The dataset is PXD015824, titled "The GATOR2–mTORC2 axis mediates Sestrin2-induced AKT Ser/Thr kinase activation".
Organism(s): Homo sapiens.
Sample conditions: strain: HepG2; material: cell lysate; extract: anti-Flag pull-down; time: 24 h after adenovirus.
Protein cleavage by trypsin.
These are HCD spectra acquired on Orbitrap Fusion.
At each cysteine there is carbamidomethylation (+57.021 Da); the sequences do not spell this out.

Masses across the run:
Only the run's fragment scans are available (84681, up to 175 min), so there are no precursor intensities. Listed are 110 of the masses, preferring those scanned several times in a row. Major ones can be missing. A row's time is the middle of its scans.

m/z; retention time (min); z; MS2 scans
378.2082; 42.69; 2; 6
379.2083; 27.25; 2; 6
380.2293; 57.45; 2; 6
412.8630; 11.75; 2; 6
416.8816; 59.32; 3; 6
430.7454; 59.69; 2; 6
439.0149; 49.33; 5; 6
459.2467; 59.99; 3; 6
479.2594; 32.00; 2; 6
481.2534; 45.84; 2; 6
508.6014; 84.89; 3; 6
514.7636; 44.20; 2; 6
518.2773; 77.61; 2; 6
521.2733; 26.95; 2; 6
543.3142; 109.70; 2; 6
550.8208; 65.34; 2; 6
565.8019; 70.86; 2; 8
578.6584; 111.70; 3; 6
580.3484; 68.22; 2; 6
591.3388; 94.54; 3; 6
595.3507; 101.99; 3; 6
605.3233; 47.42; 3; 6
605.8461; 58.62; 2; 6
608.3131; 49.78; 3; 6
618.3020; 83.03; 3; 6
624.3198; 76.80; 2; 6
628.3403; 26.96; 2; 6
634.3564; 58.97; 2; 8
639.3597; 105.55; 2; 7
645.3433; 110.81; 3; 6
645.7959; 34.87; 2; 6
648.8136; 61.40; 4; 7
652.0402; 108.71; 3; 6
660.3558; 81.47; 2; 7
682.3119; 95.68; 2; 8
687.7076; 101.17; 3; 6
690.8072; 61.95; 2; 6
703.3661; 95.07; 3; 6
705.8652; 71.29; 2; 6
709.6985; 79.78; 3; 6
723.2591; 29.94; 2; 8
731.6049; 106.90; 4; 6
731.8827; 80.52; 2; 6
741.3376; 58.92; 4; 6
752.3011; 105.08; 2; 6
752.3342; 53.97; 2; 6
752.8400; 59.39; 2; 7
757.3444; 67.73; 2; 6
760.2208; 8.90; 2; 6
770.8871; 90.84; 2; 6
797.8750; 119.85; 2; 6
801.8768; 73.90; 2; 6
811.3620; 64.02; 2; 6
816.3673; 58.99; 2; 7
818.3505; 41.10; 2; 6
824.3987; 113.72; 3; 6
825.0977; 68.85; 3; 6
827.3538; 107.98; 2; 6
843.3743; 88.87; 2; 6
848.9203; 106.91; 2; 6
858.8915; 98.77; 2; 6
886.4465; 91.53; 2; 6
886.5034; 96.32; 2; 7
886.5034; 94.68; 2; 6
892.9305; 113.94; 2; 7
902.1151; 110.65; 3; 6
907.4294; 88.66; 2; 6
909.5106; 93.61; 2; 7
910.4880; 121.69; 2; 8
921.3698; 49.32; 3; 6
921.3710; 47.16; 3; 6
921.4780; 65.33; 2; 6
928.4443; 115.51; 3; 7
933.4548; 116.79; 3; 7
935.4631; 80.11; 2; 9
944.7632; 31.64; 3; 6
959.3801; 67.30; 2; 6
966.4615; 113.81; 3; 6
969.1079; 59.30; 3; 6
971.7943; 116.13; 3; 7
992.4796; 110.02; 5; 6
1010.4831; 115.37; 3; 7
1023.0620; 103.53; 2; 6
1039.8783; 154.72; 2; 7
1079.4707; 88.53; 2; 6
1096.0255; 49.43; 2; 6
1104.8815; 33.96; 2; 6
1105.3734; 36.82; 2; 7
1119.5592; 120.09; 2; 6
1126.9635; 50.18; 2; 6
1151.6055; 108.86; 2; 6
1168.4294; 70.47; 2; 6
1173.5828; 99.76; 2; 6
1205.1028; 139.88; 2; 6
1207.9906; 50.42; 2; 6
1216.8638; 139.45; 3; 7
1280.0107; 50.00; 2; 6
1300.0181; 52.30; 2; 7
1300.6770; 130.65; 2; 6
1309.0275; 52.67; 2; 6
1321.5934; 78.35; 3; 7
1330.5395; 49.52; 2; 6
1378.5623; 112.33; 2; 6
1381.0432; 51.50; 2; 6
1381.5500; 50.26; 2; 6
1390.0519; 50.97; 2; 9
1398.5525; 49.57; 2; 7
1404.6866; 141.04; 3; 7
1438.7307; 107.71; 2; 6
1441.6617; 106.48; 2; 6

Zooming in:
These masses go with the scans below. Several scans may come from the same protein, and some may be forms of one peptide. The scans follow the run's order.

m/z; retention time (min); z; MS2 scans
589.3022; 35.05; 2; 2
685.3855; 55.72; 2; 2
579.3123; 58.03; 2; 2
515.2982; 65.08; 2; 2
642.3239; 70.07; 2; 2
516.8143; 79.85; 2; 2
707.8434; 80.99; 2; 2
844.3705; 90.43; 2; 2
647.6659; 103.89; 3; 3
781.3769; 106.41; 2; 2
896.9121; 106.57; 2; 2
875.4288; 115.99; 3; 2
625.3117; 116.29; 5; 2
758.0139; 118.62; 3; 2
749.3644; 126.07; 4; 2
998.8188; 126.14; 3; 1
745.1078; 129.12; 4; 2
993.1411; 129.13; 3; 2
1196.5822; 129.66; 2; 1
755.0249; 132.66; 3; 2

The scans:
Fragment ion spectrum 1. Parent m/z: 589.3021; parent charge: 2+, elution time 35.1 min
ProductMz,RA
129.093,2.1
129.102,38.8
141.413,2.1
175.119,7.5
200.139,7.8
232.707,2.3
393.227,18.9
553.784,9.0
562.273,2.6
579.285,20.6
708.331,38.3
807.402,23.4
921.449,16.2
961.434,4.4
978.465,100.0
Possible identities:
- AKGNVEADAFR (0.99)
Fragment assignments: y1 175.119 | b2 200.139 | y3 393.227 | y10++ 553.784 | y5 579.285 | y6 708.331 | y7 807.402 | y8 921.449 | y9-NH3 961.434 | y9 978.465

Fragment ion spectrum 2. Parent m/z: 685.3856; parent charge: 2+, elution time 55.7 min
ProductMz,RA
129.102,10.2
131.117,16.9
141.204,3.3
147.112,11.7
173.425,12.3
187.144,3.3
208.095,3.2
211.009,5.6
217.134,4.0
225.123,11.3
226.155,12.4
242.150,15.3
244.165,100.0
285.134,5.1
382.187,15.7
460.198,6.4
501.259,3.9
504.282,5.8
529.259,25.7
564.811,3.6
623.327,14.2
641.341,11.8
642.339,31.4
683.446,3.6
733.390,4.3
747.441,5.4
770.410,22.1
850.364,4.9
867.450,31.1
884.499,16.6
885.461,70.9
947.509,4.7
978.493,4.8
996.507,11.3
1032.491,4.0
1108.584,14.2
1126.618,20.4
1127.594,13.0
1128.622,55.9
Possible identities:
- IQPFHFIKDPK (0.99)
Fragment assignments: y1-H2O 129.102 | y1 147.112 | b2-NH3 225.123 | y2-H2O 226.155 | b2 242.150 | y2 244.165 | int FH 285.134 | int PFH 382.187 | int FIKD 504.282 | int PFHF 529.259 | y9++ 564.811 | b5 623.327 | int PFHFI 642.339 | y6 747.441 | y7 884.499 | b9-H2O 1108.584 | b9 1126.618 | y9 1128.622

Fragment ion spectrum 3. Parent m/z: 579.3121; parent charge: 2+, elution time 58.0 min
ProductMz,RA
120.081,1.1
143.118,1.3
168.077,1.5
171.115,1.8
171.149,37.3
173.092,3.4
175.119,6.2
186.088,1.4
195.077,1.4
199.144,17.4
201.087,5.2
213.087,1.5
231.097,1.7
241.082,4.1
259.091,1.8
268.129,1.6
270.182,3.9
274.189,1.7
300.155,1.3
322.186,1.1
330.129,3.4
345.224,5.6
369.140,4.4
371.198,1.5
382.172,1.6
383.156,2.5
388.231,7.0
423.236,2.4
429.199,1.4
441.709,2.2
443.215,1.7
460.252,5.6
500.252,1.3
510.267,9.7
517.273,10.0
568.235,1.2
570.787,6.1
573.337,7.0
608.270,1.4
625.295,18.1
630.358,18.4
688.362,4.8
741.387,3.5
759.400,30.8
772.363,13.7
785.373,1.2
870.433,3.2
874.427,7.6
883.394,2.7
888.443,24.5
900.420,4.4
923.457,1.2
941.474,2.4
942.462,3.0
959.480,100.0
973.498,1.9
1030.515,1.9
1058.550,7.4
Possible identities:
- VVAEELENVR (0.99)
Fragment assignments: int VA-CO 143.118 | int VA 171.115 | a2 171.149 | int AE-CO 173.092 | y1 175.119 | b2 199.144 | int AE 201.087 | int EE-CO 231.097 | int EE-H2O 241.082 | int EE 259.091 | b3 270.182 | y2 274.189 | int VAE 300.155 | int AEE 330.129 | y3 388.231 | int VAEE 429.199 | int AEEL 443.215 | y4-NH3 500.252 | y4 517.273 | y5 630.358 | y6-H2O 741.387 | y6 759.400 | y7-H2O 870.433 | y7 888.443 | y8-H2O 941.474 | y8-NH3 942.462 | y8 959.480 | y9 1058.550

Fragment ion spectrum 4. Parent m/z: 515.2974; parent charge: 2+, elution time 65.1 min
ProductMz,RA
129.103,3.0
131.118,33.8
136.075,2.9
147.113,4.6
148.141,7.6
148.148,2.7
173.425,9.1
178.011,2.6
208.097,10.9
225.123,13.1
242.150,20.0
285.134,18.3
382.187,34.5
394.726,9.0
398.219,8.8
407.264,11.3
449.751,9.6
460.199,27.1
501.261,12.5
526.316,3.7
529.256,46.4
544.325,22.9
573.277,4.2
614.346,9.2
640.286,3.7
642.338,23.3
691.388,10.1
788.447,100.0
Compared with scan 2, this peptide measures about 340.18 Da lighter. Shared peaks include that scan's b2 and y1. Moved by the same mass, divided by the ion's charge: scan 2's y6 to 407.264 (y3 here), y7 to 544.325 (y4 here), y9 to 788.447 (y6 here), y9++ to 394.726 (y6++ here).
Possible identities:
- IQPFHFIK (0.99)
Fragment assignments: y1-H2O 129.103 | y1 147.113 | b2-NH3 225.123 | b2 242.150 | int FH 285.134 | int PFH 382.187 | y6++ 394.726 | int HFI 398.219 | y3 407.264 | y4-H2O 526.316 | int PFHF 529.256 | y4 544.325 | int PFHFI 642.338 | y5 691.388 | y6 788.447

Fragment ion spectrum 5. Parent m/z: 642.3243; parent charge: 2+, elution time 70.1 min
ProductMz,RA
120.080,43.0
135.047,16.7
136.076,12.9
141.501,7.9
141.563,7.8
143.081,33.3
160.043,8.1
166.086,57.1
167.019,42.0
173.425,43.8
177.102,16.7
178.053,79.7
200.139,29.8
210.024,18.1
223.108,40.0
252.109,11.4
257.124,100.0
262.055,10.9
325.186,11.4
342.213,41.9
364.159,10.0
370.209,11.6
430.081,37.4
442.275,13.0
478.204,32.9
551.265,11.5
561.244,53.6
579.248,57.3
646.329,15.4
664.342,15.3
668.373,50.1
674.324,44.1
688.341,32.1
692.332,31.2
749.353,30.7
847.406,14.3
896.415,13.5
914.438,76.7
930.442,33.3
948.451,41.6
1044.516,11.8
Possible identities:
- AANIPEHNTIGF (0.99)
Fragment assignments: immonium F 120.080 | b2 143.081 | y1 166.086 | y2 223.108 | int HN 252.109 | b3 257.124 | int NIP 325.186 | a4 342.213 | int PEH 364.159 | b4 370.209 | int PEHN 478.204 | b11-NH3++ 551.265 | int PEHNT 579.248 | y6 688.341 | int PEHNTI 692.332 | b8 847.406 | y8 914.438 | b9-H2O 930.442 | b9 948.451 | b10-NH3 1044.516

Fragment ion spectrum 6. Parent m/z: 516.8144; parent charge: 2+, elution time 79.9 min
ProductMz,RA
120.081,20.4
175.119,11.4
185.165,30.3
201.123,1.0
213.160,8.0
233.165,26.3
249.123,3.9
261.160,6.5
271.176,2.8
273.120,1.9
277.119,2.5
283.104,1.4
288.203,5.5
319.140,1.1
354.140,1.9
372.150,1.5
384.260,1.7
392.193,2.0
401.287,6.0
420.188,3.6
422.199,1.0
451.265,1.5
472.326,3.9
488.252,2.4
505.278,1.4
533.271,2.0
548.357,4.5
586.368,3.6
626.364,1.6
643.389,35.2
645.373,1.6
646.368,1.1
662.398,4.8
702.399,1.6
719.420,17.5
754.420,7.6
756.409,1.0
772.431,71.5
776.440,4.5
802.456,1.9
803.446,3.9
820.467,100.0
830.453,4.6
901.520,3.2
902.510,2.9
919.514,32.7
Possible identities:
- IVTGNFILR (0.99)
Fragment assignments: immonium F 120.081 | y1 175.119 | a2 185.165 | int VT 201.123 | b2 213.160 | int FI-CO 233.165 | int FI 261.160 | y2-NH3 271.176 | int TGN 273.120 | y2 288.203 | int GNF 319.140 | y3-NH3 384.260 | y3 401.287 | int TGNF 420.188 | y8-H2O++ 451.265 | y4 548.357 | y5-NH3 645.373 | y5 662.398 | y6-NH3 702.399 | y6 719.420 | y7-H2O 802.456 | y7-NH3 803.446 | y7 820.467 | y8-H2O 901.520 | y8-NH3 902.510

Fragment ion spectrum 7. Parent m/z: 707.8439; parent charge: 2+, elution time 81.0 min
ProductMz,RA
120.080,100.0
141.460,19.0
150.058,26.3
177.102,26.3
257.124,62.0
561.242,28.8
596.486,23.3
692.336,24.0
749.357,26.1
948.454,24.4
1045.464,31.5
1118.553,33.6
Compared with scan 5, this peptide measures about 131.04 Da heavier. Recurring here: that scan's b3 and b9. Moved by the same mass: scan 5's y8 to 1045.464 (y9 here).
Possible identities:
- AANIPEHNTIGFM (0.90)
Fragment assignments: immonium F 120.080 | y1 150.058 | b3 257.124 | int PEHNTI 692.336 | b9 948.454 | y9 1045.464 | b11 1118.553

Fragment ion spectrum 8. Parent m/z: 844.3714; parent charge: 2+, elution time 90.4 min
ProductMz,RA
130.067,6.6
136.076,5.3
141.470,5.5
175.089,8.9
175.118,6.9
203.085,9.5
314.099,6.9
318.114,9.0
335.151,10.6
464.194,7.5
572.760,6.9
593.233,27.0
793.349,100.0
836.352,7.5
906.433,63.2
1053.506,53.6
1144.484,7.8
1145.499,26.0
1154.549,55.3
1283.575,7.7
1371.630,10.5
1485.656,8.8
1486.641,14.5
Possible identities:
- MADSETFISLEECR (0.99)
Fragment assignments: a2 175.089 | y1 175.118 | b2 203.085 | b3 318.114 | y2 335.151 | y3 464.194 | y4 593.233 | y6 793.349 | y7 906.433 | y8 1053.506 | y9 1154.549 | y10 1283.575 | y12 1485.656

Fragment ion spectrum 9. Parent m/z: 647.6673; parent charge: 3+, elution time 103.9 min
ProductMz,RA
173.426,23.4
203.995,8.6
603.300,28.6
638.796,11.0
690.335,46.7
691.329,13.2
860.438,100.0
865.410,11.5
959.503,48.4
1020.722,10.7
Possible identities:
- NPLDIDASGVVGLSFSGHR (0.60)
- other (0.40)
Fragment assignments: y5 603.300 | y6 690.335 | y8 860.438 | b9-H2O 865.410 | y9 959.503

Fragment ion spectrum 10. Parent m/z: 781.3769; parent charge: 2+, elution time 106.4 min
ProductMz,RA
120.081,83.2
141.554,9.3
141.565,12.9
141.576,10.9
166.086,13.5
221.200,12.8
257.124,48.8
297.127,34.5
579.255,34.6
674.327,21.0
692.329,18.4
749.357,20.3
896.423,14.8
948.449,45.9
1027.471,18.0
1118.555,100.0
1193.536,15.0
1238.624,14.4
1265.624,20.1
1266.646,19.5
Relative to scan 7, this peptide measures about 147.07 Da heavier. Shared peaks include scan 7's b3, b9 and b11. Moved by the same mass: scan 7's y1 to 297.127 (y2 here).
Possible identities:
- AANIPEHNTIGFMF (0.90)
Fragment assignments: immonium F 120.081 | y1 166.086 | b3 257.124 | y2 297.127 | int PEHNT 579.255 | int PEHNTI 692.329 | b9 948.449 | b11 1118.555 | b12 1265.624

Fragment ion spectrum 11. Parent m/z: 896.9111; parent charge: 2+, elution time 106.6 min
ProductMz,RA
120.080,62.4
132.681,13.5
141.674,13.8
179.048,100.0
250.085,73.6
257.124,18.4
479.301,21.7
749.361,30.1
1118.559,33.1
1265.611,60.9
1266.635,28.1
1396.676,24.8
Possible identities:
- AANIPEHNTIGFMFAC (0.90)
Fragment assignments: immonium F 120.080 | y1 179.048 | y2 250.085 | b3 257.124 | b11 1118.559 | b13 1396.676

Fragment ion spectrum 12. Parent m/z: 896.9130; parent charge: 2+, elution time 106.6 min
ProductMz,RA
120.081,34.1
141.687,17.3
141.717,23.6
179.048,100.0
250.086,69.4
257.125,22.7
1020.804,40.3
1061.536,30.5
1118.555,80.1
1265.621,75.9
Same precursor as scan 11 and at about the same time. Shared peaks include that scan's b3, b11, y1 and y2.
Possible identities:
- AANIPEHNTIGFMFAC (0.90)
Fragment assignments: immonium F 120.081 | y1 179.048 | y2 250.086 | b3 257.125 | b10 1061.536 | b11 1118.555 | b12 1265.621

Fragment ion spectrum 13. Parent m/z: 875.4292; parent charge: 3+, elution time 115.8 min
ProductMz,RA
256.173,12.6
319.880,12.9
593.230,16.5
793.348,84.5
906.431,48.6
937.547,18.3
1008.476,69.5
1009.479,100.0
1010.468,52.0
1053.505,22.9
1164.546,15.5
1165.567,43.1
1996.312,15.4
Relative to scan 8, this peptide measures about 936.54 Da heavier. The peaks in common include scan 8's y4, y6, y7 and y8.
Possible identities:
- ILPHTVLYMADSETFISLEECR (0.60)
- other (0.40)
Fragment assignments: y4 593.230 | y6 793.348 | y7 906.431 | b8 937.547 | y8 1053.505

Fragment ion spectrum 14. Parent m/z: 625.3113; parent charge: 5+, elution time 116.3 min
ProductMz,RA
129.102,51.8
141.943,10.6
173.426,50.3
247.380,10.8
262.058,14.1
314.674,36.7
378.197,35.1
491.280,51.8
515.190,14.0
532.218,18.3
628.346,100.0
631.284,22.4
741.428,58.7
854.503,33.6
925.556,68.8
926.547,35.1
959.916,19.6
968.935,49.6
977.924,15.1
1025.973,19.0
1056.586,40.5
Possible identities:
- KCNEVKDDDLFHSYTTIMALIHLGSSK (0.90)
Fragment assignments: y1-H2O 129.102 | y6++ 314.674 | y4 378.197 | y5 491.280 | b4-NH3 515.190 | b4 532.218 | y6 628.346 | b5 631.284 | y7 741.428 | y8 854.503 | y9 925.556 | b16-NH3++ 968.935 | y10 1056.586

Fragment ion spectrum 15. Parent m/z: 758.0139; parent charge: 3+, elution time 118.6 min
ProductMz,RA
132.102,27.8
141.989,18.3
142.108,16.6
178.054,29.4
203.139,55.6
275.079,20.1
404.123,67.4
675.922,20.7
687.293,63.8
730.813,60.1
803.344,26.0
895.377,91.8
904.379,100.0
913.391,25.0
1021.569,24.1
Possible identities:
- CNEVKDDDLFHSYTTIMAL (0.90)
Fragment assignments: y1 132.102 | y2 203.139 | b2 275.079 | b3 404.123 | b11++ 687.293 | b12++ 730.813 | b15-H2O++ 904.379 | b15++ 913.391

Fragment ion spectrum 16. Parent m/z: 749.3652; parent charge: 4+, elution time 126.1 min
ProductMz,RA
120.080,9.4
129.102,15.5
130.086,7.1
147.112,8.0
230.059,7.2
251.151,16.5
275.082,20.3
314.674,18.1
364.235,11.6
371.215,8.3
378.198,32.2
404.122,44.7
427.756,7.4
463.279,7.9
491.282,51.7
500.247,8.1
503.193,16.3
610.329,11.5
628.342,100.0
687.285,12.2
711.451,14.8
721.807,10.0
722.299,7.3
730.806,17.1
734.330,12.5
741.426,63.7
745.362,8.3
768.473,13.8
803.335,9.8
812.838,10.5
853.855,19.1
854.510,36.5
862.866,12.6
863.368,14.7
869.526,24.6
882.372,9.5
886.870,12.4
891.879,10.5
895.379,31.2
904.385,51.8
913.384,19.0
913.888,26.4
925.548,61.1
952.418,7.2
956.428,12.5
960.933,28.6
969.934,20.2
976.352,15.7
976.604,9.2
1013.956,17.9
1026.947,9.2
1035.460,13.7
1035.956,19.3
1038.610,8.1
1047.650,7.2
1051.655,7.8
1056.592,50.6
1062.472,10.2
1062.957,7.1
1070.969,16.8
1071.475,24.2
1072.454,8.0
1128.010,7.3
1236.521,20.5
Compared with scan 14, this peptide measures about 128.09 Da lighter. Shared peaks include scan 14's y4, y5, y6, y6++, y7, y8, y9 and y10. Moved by the same mass: scan 14's b4 to 404.122 (b3 here), b5 to 503.193 (b4 here).
Possible identities:
- CNEVKDDDLFHSYTTIMALIHLGSSK (0.99)
Fragment assignments: immonium F 120.080 | y1-H2O 129.102 | y1-NH3 130.086 | y1 147.112 | int IH 251.151 | b2 275.082 | y6++ 314.674 | int LIH 364.235 | y7++ 371.215 | y4 378.198 | b3 404.122 | y8++ 427.756 | y9++ 463.279 | y5 491.282 | b4 503.193 | y6-H2O 610.329 | y6 628.342 | b11++ 687.285 | b12-H2O++ 721.807 | b12-NH3++ 722.299 | b12++ 730.806 | y7 741.426 | b13-H2O++ 803.335 | b14-H2O++ 853.855 | y8 854.510 | b14++ 862.866 | b14++ iso1 863.368 | b15-H2O++ 904.385 | b15++ 913.384 | b15++ iso1 913.888 | y9 925.548 | b16-H2O++ 960.933 | b16++ 969.934 | b8 976.352 | b17-NH3++ 1026.947 | b17++ 1035.460 | b17++ iso1 1035.956 | y10 1056.592 | b18-NH3++ 1062.472 | b18++ 1070.969 | b18++ iso1 1071.475 | b10 1236.521

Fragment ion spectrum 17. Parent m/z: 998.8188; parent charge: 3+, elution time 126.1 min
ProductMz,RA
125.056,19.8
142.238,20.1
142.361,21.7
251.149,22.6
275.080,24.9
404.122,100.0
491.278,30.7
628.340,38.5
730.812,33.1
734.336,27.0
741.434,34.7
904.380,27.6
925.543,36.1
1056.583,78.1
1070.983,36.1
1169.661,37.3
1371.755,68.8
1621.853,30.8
Same neutral mass as scan 16, in a different charge state and at about the same time. Recurring here: that scan's b3, b12++, b18++, y5, y6, y7, y9 and y10.
Possible identities:
- CNEVKDDDLFHSYTTIMALIHLGSSK (0.90)
Fragment assignments: int IH 251.149 | b2 275.080 | b3 404.122 | y5 491.278 | y6 628.340 | b12++ 730.812 | y7 741.434 | b15-H2O++ 904.380 | y9 925.543 | y10 1056.583 | b18++ 1070.983 | y11 1169.661 | y13 1371.755 | y15 1621.853

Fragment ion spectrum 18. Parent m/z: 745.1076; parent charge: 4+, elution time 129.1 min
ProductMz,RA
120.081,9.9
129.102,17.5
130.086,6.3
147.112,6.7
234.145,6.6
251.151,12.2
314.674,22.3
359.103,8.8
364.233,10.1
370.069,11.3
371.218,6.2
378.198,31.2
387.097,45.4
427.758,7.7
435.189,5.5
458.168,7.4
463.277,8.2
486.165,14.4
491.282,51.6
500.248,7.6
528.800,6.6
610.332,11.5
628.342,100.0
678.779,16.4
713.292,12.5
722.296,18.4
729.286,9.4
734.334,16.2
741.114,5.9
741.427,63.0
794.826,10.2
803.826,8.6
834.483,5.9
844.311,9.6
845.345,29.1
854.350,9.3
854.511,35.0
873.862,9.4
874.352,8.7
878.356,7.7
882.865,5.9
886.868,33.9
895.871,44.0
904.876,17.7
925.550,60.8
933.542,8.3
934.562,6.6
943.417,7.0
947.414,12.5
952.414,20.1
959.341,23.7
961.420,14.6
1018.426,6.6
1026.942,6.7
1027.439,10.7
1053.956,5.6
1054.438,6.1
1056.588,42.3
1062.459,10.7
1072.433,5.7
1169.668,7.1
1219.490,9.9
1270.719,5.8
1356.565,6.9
Against scan 16, this peptide measures about 17.03 Da lighter. Recurring here: scan 16's y6++, y7, y7++, y8, y8++, y9, y9++ and y10. Shifted by that mass, divided by the ion's charge: scan 16's b3 to 387.097, b4 to 486.165, b8 to 959.341, b10 to 1219.490, b11++ to 678.779.
Possible identities:
- CN[-17.0265]EVKDDDLFHSYTTIMALIHLGSSK (0.75)
- other (0.25)
Fragment assignments: immonium F 120.081 | y1-H2O 129.102 | y1-NH3 130.086 | y1 147.112 | y2 234.145 | int IH 251.151 | y6++ 314.674 | a3 359.103 | int LIH 364.233 | b3-NH3 370.069 | y7++ 371.218 | y4 378.198 | b3 387.097 | y8++ 427.758 | a4 458.168 | y9++ 463.277 | b4 486.165 | y5 491.282 | y10++ 528.800 | y6-H2O 610.332 | y6 628.342 | b11++ 678.779 | b12-H2O++ 713.292 | b12++ 722.296 | b6 729.286 | y7 741.427 | b13-H2O++ 794.826 | b13++ 803.826 | b7 844.311 | b14-H2O++ 845.345 | b14++ 854.350 | y8 854.511 | b15-H2O++ 895.871 | b15++ 904.876 | y9 925.550 | b16-H2O++ 952.414 | b8 959.341 | b16++ 961.420 | b17-NH3++ 1018.426 | b17++ 1026.942 | b17++ iso1 1027.439 | y10 1056.588 | b18++ 1062.459 | b9 1072.433 | y11 1169.668 | b10 1219.490 | y12 1270.719 | b11 1356.565

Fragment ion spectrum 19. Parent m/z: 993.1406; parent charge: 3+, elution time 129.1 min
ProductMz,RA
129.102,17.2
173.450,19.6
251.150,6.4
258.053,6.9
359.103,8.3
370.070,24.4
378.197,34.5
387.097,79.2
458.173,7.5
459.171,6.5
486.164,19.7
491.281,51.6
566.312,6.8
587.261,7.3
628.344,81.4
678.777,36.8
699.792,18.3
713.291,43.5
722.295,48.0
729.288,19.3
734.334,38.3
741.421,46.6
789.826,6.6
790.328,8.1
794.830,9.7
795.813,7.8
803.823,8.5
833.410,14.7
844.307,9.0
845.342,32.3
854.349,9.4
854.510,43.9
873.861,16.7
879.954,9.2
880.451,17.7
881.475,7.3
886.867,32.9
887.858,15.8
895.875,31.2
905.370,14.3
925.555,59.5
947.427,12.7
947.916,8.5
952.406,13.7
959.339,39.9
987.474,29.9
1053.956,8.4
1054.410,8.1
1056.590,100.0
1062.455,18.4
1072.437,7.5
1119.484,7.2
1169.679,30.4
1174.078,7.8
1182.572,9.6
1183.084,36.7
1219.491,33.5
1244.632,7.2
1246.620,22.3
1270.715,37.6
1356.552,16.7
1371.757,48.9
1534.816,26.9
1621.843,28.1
Compared with scan 16, this peptide measures about 17.03 Da lighter. The peaks in common include scan 16's y4, y5, y6, y7, y8, y9 and y10. Moved by the same mass: scan 16's b2 to 258.053, b3 to 387.097, b4 to 486.164, b8 to 959.339, b10 to 1219.491.
Possible identities:
- CN[-17.0265]EVKDDDLFHSYTTIMALIHLGSSK (0.75)
- other (0.25)
Fragment assignments: y1-H2O 129.102 | int IH 251.150 | b2 258.053 | a3 359.103 | b3-NH3 370.070 | y4 378.197 | b3 387.097 | int DDDL 459.171 | b4 486.164 | y5 491.281 | y6 628.344 | b11++ 678.777 | b12-H2O++ 713.291 | b12++ 722.295 | b6 729.288 | y7 741.421 | b13-H2O++ 794.830 | b13++ 803.823 | b7 844.307 | b14-H2O++ 845.342 | b14++ 854.349 | y8 854.510 | y16++ 879.954 | y16++ iso1 880.451 | b15-H2O++ 895.875 | y9 925.555 | b16-H2O++ 952.406 | b8 959.339 | parent-NH3+++ 987.474 | b18-NH3++ 1053.956 | b9-H2O 1054.410 | y10 1056.590 | b18++ 1062.455 | b9 1072.437 | y11 1169.679 | y21-NH3++ 1174.078 | y21++ 1182.572 | b10 1219.491 | y22++ 1246.620 | y12 1270.715 | b11 1356.552 | y13 1371.757 | y14 1534.816 | y15 1621.843

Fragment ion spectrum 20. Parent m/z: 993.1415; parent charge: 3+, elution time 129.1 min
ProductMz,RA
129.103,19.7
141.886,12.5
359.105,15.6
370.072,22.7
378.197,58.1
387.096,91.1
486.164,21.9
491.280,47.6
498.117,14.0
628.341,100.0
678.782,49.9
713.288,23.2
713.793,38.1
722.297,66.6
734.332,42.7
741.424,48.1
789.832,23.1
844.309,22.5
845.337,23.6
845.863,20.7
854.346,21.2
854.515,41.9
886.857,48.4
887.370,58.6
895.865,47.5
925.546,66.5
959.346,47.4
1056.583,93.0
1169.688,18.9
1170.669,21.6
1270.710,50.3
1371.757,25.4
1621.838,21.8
Relative to scan 16, the neutral mass is about 17.03 Da lighter. Recurring here: that scan's y4, y5, y6, y7, y8, y9 and y10. Shifted by that mass, divided by the ion's charge: that scan's b3 to 387.096, b4 to 486.164, b11++ to 678.782, b12++ to 722.297, b14++ to 854.346.
Possible identities:
- CN[-17.0265]EVKDDDLFHSYTTIMALIHLGSSK (0.75)
- other (0.25)
Fragment assignments: y1-H2O 129.103 | a3 359.105 | b3-NH3 370.072 | y4 378.197 | b3 387.096 | b4 486.164 | y5 491.280 | y6 628.341 | b11++ 678.782 | b12-H2O++ 713.288 | b12-NH3++ 713.793 | b12++ 722.297 | y7 741.424 | b7 844.309 | b14-H2O++ 845.337 | b14++ 854.346 | y8 854.515 | b15-H2O++ 895.865 | y9 925.546 | b8 959.346 | y10 1056.583 | y11 1169.688 | y12 1270.710 | y13 1371.757 | y15 1621.838

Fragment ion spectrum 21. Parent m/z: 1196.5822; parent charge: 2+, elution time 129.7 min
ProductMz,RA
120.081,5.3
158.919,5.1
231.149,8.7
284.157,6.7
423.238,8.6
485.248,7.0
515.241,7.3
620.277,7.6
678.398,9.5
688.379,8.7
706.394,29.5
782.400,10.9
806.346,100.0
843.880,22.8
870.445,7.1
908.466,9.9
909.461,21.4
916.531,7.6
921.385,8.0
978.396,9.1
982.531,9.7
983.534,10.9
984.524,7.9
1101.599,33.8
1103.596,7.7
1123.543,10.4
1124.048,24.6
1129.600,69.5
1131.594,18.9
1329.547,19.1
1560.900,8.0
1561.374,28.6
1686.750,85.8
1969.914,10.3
Possible identities:
- KFFPSVPLFGFFGN[+0.9840]GEIGCDR (0.90)
Fragment assignments: immonium F 120.081 | b3 423.238 | y5 620.277 | a6 678.398 | b6-H2O 688.379 | b6 706.394 | y7 806.346 | y15++ 843.880 | b8 916.531 | y8 921.385 | y9 978.396 | b10-NH3 1103.596 | y12 1329.547 | y15 1686.750 | y18 1969.914

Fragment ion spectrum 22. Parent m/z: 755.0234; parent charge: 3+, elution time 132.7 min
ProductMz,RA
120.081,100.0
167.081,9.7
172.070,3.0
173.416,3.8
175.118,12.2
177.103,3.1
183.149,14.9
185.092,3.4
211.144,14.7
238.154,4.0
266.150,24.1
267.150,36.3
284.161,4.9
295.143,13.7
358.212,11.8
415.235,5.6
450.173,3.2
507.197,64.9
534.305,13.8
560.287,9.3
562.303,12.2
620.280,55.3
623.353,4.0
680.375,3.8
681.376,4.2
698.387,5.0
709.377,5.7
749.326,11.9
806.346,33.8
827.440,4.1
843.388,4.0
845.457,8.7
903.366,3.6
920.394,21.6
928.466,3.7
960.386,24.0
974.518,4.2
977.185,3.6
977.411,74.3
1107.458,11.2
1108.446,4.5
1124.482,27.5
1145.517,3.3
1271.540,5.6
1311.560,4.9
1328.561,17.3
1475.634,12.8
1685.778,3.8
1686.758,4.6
Possible identities:
- FFPSVPLFGFFGNGEIGCDR (0.99)
Fragment assignments: immonium F 120.081 | int PS-H2O 167.081 | int GN 172.070 | y1 175.118 | int PL-CO 183.149 | int PS 185.092 | int PL 211.144 | int PSV-H2O 266.150 | a2 267.150 | int PSV 284.161 | b2 295.143 | int PLF 358.212 | int PLFG 415.235 | y3 450.173 | y4 507.197 | b5-H2O 560.287 | int PLFGF 562.303 | y5 620.280 | y6 749.326 | y7 806.346 | y15++ 843.388 | y8-NH3 903.366 | y8 920.394 | y9-NH3 960.386 | b9-H2O 974.518 | y9 977.411 | y10-NH3 1107.458 | y10 1124.482 | y11 1271.540 | y12-NH3 1311.560 | y12 1328.561 | y13 1475.634 | y15 1685.778

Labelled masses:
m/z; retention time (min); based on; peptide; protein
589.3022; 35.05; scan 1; AKGNVEADAFR; FBXO22
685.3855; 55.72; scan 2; IQPFHFIKDPK; FBXO22
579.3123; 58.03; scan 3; VVAEELENVR; FBXO22
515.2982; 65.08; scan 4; IQPFHFIK; FBXO22
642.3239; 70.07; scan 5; AANIPEHNTIGF; FBXO22
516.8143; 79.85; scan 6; IVTGNFILR; FBXO22
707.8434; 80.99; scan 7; AANIPEHNTIGFM; FBXO22
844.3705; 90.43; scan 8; MADSETFISLEECR; FBXO22
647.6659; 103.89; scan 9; NPLDIDASGVVGLSFSGHR (uncertain); FBXO22, if the peptide is right
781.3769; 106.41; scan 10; AANIPEHNTIGFMF; FBXO22
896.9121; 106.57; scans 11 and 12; AANIPEHNTIGFMFAC; FBXO22
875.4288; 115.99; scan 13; ILPHTVLYMADSETFISLEECR (uncertain); FBXO22, if the peptide is right
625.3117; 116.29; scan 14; KCNEVKDDDLFHSYTTIMALIHLGSSK; FBXO22
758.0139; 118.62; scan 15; CNEVKDDDLFHSYTTIMAL; FBXO22
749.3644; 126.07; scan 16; CNEVKDDDLFHSYTTIMALIHLGSSK; FBXO22
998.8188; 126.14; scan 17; CNEVKDDDLFHSYTTIMALIHLGSSK; FBXO22
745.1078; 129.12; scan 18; CN[-17.0265]EVKDDDLFHSYTTIMALIHLGSSK (uncertain); FBXO22, if the peptide is right
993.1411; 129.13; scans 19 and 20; CN[-17.0265]EVKDDDLFHSYTTIMALIHLGSSK (uncertain); FBXO22, if the peptide is right
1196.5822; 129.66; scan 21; KFFPSVPLFGFFGN[+0.9840]GEIGCDR; FBXO22
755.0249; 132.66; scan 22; FFPSVPLFGFFGNGEIGCDR; FBXO22

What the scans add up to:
- Scans 1, 2, 3, 4, 5, 6, 7, 8, 10, 11, 12, 14, 15, 16, 17, 21 and 22: 15 peptides of F-box only protein 22 (FBXO22, Q8NEZ5). These scans cover residues 87-96, 105-118, 187-197, 311-326 and 336-403 of its 403 residues. Scans 9, 13, 18, 19 and 20 may belong here too.